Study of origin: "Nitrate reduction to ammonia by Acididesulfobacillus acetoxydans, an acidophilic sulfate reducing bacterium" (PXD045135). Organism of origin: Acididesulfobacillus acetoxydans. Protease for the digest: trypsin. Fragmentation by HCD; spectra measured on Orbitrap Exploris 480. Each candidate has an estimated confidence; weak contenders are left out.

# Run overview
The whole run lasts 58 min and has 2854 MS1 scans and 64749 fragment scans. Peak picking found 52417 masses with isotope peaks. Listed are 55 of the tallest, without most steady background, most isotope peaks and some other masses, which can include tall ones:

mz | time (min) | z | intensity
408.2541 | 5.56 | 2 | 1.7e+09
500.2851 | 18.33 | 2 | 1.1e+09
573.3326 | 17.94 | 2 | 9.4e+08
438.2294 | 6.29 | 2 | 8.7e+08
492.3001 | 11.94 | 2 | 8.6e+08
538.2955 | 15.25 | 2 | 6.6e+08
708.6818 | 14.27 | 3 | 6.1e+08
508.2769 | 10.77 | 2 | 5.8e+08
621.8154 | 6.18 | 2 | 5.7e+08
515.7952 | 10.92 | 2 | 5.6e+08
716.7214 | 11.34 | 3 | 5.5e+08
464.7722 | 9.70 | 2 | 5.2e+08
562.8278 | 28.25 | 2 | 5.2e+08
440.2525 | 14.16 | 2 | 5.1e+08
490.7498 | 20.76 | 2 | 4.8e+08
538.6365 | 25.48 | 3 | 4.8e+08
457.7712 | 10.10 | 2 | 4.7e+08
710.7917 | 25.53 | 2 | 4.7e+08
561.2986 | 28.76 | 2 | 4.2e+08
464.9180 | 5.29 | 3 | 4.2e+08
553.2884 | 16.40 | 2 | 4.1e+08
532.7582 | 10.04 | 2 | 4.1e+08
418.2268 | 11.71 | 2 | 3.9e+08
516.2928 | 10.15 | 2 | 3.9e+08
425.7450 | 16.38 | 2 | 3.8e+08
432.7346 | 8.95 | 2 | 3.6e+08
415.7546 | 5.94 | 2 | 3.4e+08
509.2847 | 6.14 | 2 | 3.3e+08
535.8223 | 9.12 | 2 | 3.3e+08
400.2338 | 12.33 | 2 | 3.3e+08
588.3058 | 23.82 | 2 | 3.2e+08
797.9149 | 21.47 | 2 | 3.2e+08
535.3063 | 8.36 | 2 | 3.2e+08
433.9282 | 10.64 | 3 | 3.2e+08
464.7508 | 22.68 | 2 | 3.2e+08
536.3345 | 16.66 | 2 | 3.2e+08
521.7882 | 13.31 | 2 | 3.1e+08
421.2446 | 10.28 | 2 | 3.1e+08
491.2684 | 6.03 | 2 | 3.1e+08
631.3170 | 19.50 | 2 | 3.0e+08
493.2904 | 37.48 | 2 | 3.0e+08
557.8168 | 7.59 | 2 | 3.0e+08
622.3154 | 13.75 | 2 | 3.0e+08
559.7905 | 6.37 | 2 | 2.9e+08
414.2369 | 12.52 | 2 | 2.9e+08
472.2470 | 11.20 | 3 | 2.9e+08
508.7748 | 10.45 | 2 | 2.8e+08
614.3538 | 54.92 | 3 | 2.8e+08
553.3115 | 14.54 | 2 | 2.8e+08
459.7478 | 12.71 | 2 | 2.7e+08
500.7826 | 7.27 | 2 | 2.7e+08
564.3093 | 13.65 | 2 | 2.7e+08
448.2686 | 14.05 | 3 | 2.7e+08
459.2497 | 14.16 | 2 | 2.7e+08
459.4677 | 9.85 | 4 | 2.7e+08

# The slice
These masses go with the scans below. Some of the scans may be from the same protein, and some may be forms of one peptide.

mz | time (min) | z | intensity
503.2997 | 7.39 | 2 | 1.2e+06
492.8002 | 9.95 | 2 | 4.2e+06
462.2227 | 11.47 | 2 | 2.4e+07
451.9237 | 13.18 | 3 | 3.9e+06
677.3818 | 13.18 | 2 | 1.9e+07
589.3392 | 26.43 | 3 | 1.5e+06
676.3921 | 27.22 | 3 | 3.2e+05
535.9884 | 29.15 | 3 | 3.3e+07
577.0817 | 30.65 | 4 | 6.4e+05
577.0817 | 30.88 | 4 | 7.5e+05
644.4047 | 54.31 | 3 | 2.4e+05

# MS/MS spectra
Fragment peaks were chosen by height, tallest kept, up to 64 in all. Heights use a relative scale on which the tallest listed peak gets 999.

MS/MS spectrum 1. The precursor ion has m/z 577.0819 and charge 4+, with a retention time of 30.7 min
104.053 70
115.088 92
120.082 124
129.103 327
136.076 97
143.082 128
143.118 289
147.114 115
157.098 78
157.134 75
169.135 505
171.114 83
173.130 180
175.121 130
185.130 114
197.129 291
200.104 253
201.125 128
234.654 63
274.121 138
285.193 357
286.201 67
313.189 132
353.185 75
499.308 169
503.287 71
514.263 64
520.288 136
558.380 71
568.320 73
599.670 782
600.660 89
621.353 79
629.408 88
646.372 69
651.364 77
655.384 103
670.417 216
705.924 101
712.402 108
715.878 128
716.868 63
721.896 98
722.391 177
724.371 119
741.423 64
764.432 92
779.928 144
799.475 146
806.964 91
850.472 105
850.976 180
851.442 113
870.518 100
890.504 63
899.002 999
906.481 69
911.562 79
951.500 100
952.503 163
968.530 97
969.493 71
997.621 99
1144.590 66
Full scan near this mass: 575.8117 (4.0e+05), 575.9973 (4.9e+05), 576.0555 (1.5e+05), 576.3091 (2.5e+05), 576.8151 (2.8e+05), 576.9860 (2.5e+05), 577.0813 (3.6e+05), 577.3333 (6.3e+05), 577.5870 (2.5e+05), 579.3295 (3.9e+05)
Peptide matches:
1. AAGIPVPSGLVAKEEDAAAAALKR 0.90
Source protein: Cyanophycin synthetase (DEACI_0520, A0A8S0XAI5)
Identified fragments: 115.088 is a2+; 143.082 is b2+; 175.121 is y1+; 200.104 is b3+; 285.193 is a4+; 313.189 is b4+; 558.380 is y5+; 599.670 is y18+++; 629.408 is y6+; 721.896 is y14++; 806.964 is y16++; 850.472 is y17++; 850.976 is y17++ iso1; 890.504 is y18-NH3++; 899.002 is y18++; 1144.590 is y11+

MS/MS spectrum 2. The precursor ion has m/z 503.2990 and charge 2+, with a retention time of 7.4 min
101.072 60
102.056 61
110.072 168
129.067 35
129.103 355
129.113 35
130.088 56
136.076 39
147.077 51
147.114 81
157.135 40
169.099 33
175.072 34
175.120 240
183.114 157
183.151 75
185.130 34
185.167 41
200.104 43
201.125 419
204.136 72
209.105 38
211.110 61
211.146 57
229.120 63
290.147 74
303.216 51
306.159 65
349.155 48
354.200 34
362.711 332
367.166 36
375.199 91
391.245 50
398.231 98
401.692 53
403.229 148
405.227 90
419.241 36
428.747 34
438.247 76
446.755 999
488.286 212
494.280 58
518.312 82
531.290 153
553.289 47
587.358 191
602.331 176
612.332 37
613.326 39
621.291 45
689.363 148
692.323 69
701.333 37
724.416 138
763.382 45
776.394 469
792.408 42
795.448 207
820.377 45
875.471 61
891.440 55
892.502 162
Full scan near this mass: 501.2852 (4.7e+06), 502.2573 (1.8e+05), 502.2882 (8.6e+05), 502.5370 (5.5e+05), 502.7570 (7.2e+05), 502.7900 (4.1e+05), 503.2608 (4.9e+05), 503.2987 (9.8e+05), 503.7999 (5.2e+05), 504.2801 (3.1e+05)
Peptide matches:
1. IPAHVIGNGK 0.99
Source protein: Cyanophycin synthetase (DEACI_0520, A0A8S0XAI5)
Identified fragments: 110.072 is imm. H; 129.103 is y1-H2O+; 130.088 is y1-NH3+; 147.114 is y1+; 169.099 is PA internal; 183.151 is a2+; 204.136 is y2+; 209.105 is AH internal; 211.146 is b2+; 306.159 is PAH internal; 354.200 is y7-NH3++; 362.711 is y7++; 375.199 is y4+; 391.245 is a4+; 398.231 is y8++; 405.227 is PAHV internal; 419.241 is b4+; 438.247 is y9-NH3++; 446.755 is y9++; 488.286 is y5+; 518.312 is b5+; 587.358 is y6+; 724.416 is y7+; 795.448 is y8+; 875.471 is y9-NH3+; 892.502 is y9+
Probable co-eluting peptide: EVSSAQIDR, 2+, precursor 502.76. Ions: 175.120 is y1+; 229.120 is b2+; 290.147 is y2+; 403.229 is y3+; 531.290 is y4+; 602.331 is y5+; 689.363 is y6+; 776.394 is y7+

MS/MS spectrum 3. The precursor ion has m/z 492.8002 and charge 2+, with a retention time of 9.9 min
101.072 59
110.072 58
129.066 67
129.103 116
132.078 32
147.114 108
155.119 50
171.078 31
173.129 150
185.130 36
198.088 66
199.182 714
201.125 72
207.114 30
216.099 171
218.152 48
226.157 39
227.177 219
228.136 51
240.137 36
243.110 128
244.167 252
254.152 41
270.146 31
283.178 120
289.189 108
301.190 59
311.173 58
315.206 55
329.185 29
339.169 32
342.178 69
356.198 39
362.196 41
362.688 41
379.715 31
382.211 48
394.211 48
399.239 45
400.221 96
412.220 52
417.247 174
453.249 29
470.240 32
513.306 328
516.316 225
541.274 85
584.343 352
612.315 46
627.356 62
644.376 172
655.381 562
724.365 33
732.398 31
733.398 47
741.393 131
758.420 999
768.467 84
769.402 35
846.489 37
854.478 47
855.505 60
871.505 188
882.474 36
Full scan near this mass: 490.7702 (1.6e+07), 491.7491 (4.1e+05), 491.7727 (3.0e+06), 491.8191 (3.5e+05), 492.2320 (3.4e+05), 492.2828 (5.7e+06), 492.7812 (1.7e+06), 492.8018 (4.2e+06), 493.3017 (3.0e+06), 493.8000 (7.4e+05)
Peptide matches:
1. LLNQVQAAK 0.99
Source protein: Twitching mobility protein (DEACI_1537, A0A8S0WP09)
Identified fragments: 101.072 is imm. Q; 129.103 is y1-H2O+; 147.114 is y1+; 199.182 is a2+; 201.125 is y2-NH3+; 218.152 is y2+; 227.177 is b2+; 228.136 is LN internal; 243.110 is NQ internal; 289.189 is y3+; 342.178 is NQV internal; 356.198 is LNQ internal; 379.715 is y7++; 399.239 is y4-H2O+; 400.221 is y4-NH3+; 417.247 is y4+; 470.240 is NQVQ internal; 516.316 is y5+; 627.356 is y6-NH3+; 644.376 is y6+; 741.393 is y7-NH3+; 758.420 is y7+; 854.478 is y8-NH3+; 871.505 is y8+
Probable co-eluting peptide: AGSLAAPTAPK, 2+, precursor 492.28. Ions: 129.066 is b2+; 216.099 is b3+; 244.167 is y2+; 315.206 is y3+; 329.185 is b4+; 513.306 is y5+; 584.343 is y6+; 655.381 is y7+; 768.467 is y8+; 855.505 is y9+

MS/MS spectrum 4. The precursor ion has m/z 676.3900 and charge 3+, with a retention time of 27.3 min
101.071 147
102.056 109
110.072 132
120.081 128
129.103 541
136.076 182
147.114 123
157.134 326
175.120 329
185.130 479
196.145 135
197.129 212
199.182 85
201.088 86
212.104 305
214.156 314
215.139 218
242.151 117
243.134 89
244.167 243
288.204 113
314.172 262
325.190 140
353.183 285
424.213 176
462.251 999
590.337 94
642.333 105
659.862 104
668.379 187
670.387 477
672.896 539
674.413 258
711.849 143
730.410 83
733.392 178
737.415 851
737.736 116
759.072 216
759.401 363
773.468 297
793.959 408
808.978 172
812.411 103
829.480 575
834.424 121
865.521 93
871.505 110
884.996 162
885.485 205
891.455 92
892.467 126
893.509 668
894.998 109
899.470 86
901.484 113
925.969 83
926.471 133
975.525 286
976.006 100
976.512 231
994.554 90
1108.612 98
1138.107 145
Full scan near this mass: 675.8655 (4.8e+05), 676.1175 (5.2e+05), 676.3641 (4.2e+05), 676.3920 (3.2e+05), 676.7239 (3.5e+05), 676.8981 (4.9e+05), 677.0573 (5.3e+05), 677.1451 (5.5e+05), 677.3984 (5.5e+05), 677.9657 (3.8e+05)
Peptide matches:
1. QIQAIEGANVYSLRPVIR 0.90
Source protein: Cyanophycin synthetase (DEACI_0520, A0A8S0XAI5)
Identified fragments: 101.071 is a1+; 102.056 is imm. E; 136.076 is imm. Y; 175.120 is y1+; 214.156 is a2+; 242.151 is b2+; 288.204 is y2+; 314.172 is AIE internal; 353.183 is b3-NH3+; 670.387 is precursor-H2O+++; 672.896 is y12++; 737.415 is y13++; 793.959 is y14++; 829.480 is y15++; 884.996 is y16-NH3++; 893.509 is y16++

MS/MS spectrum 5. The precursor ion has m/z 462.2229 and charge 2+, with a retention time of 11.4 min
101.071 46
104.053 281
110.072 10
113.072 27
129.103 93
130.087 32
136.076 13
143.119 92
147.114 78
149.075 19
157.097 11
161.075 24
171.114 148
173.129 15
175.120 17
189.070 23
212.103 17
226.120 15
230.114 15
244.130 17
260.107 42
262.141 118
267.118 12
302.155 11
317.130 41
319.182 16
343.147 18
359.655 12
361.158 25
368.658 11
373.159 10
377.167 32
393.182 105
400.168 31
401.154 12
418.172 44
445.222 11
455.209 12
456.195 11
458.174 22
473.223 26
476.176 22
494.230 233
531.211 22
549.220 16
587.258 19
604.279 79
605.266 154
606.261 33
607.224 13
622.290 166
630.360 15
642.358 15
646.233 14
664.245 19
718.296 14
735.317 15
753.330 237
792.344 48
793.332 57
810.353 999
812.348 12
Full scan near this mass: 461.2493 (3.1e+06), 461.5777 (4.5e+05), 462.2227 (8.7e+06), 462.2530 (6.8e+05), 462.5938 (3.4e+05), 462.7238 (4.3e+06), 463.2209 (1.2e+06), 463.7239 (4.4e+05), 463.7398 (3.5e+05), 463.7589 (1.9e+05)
Peptide matches:
1. LGMQTMDK 0.99
Source protein: Twitching mobility protein (DEACI_1537, A0A8S0WP09)
Identified fragments: 101.071 is imm. Q; 104.053 is imm. M; 129.103 is y1-H2O+; 130.087 is y1-NH3+; 143.119 is a2+; 147.114 is y1+; 161.075 is GM-CO internal; 171.114 is b2+; 189.070 is GM internal; 212.103 is QT-H2O internal; 230.114 is QT internal; 244.130 is y2-H2O+; 260.107 is MQ internal; 262.141 is y2+; 302.155 is b3+; 317.130 is GMQ internal; 343.147 is MQT-H2O internal; 361.158 is MQT internal; 368.658 is y6-NH3++; 377.167 is y6++; 393.182 is y3+; 494.230 is y4+; 604.279 is y5-H2O+; 605.266 is y5-NH3+; 622.290 is y5+; 735.317 is y6-H2O+; 753.330 is y6+; 792.344 is y7-H2O+; 793.332 is y7-NH3+; 810.353 is y7+

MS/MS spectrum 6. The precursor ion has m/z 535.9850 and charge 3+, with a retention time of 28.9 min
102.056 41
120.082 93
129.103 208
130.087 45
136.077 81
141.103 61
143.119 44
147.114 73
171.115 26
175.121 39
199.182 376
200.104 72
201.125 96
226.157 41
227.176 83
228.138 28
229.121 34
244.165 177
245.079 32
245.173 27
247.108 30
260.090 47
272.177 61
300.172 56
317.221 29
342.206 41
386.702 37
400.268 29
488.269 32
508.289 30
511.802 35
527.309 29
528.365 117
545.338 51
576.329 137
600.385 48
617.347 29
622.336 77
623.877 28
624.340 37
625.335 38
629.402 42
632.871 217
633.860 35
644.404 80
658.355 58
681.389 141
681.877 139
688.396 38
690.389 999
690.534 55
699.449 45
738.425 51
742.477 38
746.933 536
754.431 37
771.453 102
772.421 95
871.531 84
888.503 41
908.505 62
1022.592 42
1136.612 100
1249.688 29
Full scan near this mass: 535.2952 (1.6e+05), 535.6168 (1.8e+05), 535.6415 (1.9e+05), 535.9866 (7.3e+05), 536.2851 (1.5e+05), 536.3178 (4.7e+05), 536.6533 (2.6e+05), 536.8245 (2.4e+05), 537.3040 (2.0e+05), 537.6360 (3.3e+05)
Peptide matches:
1. ILDIEH[Oxidation]LLDRKPK 0.70
Source protein: ABC transporter (DEACI_4028, A0A8S0Y4S8), if the peptide is right
Identified fragments: 102.056 is imm. E; 129.103 is y1-H2O+; 130.087 is y1-NH3+; 147.114 is y1+; 199.182 is a2+; 226.157 is y2-H2O+; 227.176 is b2+; 244.165 is y2+; 342.206 is b3+; 511.802 is y8++; 528.365 is y4+; 576.329 is y9++; 623.877 is y10-H2O++; 632.871 is y10++; 681.389 is y11-H2O++; 681.877 is b11++; 690.389 is y11++; 738.425 is y12-NH3++; 746.933 is y12++; 1022.592 is y8+

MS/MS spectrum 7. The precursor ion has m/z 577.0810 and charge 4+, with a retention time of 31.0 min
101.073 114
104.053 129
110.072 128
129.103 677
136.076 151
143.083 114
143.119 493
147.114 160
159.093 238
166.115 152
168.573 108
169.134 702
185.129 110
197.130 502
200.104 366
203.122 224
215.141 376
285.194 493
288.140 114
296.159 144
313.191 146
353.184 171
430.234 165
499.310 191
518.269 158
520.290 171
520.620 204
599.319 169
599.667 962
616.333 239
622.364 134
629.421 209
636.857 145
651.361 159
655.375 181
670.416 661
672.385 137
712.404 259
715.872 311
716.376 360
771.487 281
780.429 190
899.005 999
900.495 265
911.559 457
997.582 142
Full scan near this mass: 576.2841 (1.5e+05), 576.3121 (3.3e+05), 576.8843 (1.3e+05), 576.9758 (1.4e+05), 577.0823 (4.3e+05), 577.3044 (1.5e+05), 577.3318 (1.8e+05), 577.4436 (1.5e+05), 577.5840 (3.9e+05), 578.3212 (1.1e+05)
Same precursor as scan 1 and at about the same time. The peaks in common include that scan's b2+, b3+, b4+, y6+, y18++ and y18+++.
Peptide matches:
1. AAGIPVPSGLVAKEEDAAAAALKR 0.90
Source protein: Cyanophycin synthetase (DEACI_0520, A0A8S0XAI5)
Identified fragments: 143.083 is b2+; 200.104 is b3+; 285.194 is a4+; 313.191 is b4+; 599.667 is y18+++; 629.421 is y6+; 636.857 is y12++; 672.385 is y13++; 771.487 is y8+; 899.005 is y18++

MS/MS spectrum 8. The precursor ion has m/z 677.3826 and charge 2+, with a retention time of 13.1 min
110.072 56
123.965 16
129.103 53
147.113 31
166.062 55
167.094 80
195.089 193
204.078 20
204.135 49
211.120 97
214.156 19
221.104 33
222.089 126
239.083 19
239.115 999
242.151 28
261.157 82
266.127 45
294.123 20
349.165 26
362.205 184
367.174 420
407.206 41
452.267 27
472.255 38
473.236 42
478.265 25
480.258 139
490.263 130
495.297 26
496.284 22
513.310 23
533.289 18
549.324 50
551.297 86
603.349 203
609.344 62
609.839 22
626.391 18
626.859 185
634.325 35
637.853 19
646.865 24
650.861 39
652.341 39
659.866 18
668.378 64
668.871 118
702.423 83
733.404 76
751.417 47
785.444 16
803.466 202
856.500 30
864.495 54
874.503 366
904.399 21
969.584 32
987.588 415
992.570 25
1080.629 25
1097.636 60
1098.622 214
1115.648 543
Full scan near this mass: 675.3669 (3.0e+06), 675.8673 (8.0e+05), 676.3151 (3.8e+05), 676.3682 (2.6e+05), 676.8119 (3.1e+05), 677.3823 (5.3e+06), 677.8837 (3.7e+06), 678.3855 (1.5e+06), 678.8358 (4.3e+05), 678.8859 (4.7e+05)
Peptide matches:
1. THQLATVLQTGGK 0.99
Source protein: Twitching mobility protein (DEACI_1537, A0A8S0WP09)
Identified fragments: 110.072 is imm. H; 129.103 is y1-H2O+; 147.113 is y1+; 204.135 is y2+; 211.120 is a2+; 214.156 is QL-CO internal; 221.104 is b2-H2O+; 239.115 is b2+; 242.151 is QL internal; 261.157 is y3+; 266.127 is HQ internal; 349.165 is b3-H2O+; 362.205 is y4+; 367.174 is b3+; 452.267 is a4+; 472.255 is y5-H2O+; 473.236 is y5-NH3+; 480.258 is b4+; 490.263 is y5+; 533.289 is b5-H2O+; 549.324 is y11-H2O++; 551.297 is b5+; 603.349 is y6+; 626.859 is y12++; 652.341 is b6+; 668.378 is precursor-H2O++; 668.871 is precursor-NH3++; 702.423 is y7+; 733.404 is b7-H2O+; 751.417 is b7+; 803.466 is y8+; 856.500 is y9-H2O+; 864.495 is b8+; 874.503 is y9+; 969.584 is y10-H2O+; 987.588 is y10+; 1097.636 is y11-H2O+; 1098.622 is y11-NH3+; 1115.648 is y11+

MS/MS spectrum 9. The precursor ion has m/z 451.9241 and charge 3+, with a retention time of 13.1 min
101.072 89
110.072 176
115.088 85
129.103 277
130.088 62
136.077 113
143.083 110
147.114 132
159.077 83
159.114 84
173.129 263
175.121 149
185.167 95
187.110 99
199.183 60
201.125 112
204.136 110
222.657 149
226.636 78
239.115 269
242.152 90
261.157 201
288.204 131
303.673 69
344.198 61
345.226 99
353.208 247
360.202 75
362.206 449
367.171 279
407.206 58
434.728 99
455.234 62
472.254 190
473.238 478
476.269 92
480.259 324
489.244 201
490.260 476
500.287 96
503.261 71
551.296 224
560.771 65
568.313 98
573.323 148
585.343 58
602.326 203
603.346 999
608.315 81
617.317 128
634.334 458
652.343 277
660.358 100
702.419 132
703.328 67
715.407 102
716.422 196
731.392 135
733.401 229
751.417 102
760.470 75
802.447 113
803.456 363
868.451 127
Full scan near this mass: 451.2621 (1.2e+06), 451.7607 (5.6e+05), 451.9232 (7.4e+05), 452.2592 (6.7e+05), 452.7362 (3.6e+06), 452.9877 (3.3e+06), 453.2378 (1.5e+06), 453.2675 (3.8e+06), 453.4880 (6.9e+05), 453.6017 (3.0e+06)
The same neutral mass as scan 8, at another charge and at about the same time. Shared peaks include scan 8's y1+, y2+, y3+, y4+, y5+, y6+, y7+ and y8+.
Peptide matches:
1. THQLATVLQTGGK 0.99
Source protein: Twitching mobility protein (DEACI_1537, A0A8S0WP09)
Identified fragments: 101.072 is imm. Q; 110.072 is imm. H; 129.103 is y1-H2O+; 130.088 is y1-NH3+; 147.114 is y1+; 173.129 is TV-CO internal; 187.110 is y2-NH3+; 201.125 is TV internal; 204.136 is y2+; 239.115 is b2+; 242.152 is QL internal; 261.157 is y3+; 344.198 is y4-H2O+; 362.206 is y4+; 367.171 is b3+; 472.254 is y5-H2O+; 473.238 is y5-NH3+; 480.259 is b4+; 490.260 is y5+; 551.296 is b5+; 585.343 is y6-H2O+; 603.346 is y6+; 634.334 is b6-H2O+; 652.343 is b6+; 702.419 is y7+; 733.401 is b7-H2O+; 751.417 is b7+; 803.456 is y8+
Probable co-eluting peptide: TGTTTIIDHHASPMAVR, 4+, precursor 452.74. Ions: 159.077 is b2+; 175.121 is y1+; 345.226 is y3+; 476.269 is y4+; 573.323 is y5+; 731.392 is y7+; 868.451 is y8+

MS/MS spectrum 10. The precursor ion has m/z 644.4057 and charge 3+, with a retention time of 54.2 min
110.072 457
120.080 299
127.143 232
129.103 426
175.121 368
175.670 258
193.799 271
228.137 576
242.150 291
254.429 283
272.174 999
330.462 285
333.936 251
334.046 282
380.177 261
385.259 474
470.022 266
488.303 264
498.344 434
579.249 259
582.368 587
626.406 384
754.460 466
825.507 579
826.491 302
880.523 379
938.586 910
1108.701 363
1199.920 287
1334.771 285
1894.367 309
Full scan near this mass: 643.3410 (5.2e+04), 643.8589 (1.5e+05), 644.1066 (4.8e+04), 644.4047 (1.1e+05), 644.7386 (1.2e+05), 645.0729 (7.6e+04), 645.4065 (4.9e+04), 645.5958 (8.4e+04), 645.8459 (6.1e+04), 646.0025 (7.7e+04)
Peptide matches:
1. VQLAAVLQGILAQQLLPR 0.99
Source protein: Twitching mobility protein (DEACI_1537, A0A8S0WP09)
Identified fragments: 175.121 is y1+; 228.137 is b2+; 242.150 is QL internal; 272.174 is y2+; 385.259 is y3+; 498.344 is y4+; 582.368 is b6+; 626.406 is y5+; 754.460 is y6+; 825.507 is y7+; 880.523 is b9+; 938.586 is y8+; 1108.701 is y10+

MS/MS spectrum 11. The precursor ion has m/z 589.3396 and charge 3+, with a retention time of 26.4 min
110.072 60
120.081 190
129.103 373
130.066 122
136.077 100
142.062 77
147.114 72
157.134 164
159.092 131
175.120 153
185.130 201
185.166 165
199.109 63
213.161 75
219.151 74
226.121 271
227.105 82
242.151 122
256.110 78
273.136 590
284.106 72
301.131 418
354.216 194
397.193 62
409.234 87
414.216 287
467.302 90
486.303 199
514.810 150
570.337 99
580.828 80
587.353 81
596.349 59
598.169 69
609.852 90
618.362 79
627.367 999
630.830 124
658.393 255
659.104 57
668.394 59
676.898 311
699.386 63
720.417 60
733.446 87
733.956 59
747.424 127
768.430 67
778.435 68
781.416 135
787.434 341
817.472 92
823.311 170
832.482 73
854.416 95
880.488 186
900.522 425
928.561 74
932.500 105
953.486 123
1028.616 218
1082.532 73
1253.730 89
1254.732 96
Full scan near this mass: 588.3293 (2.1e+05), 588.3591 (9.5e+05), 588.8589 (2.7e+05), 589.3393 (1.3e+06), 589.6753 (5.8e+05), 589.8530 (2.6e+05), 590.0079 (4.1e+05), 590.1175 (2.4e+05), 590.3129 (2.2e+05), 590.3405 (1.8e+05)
Peptide matches:
1. NWIVPQKLEATPTIR 0.99
Source protein: O-antigen ligase-related protein (DEACI_0241, A0A8S0Y1L6)
Identified fragments: 159.092 is imm. W; 175.120 is y1+; 185.166 is IV-CO internal; 199.109 is TP internal; 213.161 is IV internal; 226.121 is PQ internal; 273.136 is a2+; 284.106 is b2-NH3+; 301.131 is b2+; 354.216 is PQK internal; 397.193 is b3-NH3+; 414.216 is b3+; 467.302 is PQKL internal; 486.303 is y4+; 514.810 is y9++; 587.353 is y5+; 618.362 is y11-H2O++; 627.367 is y11++; 658.393 is y6+; 668.394 is y12-NH3++; 676.898 is y12++; 733.446 is y13++; 787.434 is y7+; 817.472 is y14-H2O++; 900.522 is y8+; 1028.616 is y9+; 1253.730 is y11+; 1254.732 is y11+ iso1

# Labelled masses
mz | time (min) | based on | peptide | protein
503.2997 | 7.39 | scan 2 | IPAHVIGNGK | Cyanophycin synthetase (A0A8S0XAI5)
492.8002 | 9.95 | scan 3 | LLNQVQAAK | Twitching mobility protein (A0A8S0WP09)
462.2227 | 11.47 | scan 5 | LGMQTMDK | Twitching mobility protein (A0A8S0WP09)
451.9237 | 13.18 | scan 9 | THQLATVLQTGGK | Twitching mobility protein (A0A8S0WP09)
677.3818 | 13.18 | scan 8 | THQLATVLQTGGK | Twitching mobility protein (A0A8S0WP09)
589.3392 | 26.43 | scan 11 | NWIVPQKLEATPTIR | O-antigen ligase-related protein (A0A8S0Y1L6)
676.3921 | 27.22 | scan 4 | QIQAIEGANVYSLRPVIR | Cyanophycin synthetase (A0A8S0XAI5)
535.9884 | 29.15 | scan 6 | ILDIEH[Oxidation]LLDRKPK (uncertain) | ABC transporter (A0A8S0Y4S8), if the peptide is right
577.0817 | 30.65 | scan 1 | AAGIPVPSGLVAKEEDAAAAALKR | Cyanophycin synthetase (A0A8S0XAI5)
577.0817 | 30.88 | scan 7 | AAGIPVPSGLVAKEEDAAAAALKR | Cyanophycin synthetase (A0A8S0XAI5)
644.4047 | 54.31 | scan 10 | VQLAAVLQGILAQQLLPR | Twitching mobility protein (A0A8S0WP09)

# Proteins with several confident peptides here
- Scans 1, 2, 4 and 7: 3 peptides of Cyanophycin synthetase (DEACI_0520, A0A8S0XAI5). These scans cover residues 5-22, 225-248 and 317-326 of its 881 residues.
- Scans 3, 5, 8, 9 and 10: 4 peptides of Twitching mobility protein (DEACI_1537, A0A8S0WP09). These scans cover residues 55-63, 255-272 and 300-320 of its 352 residues.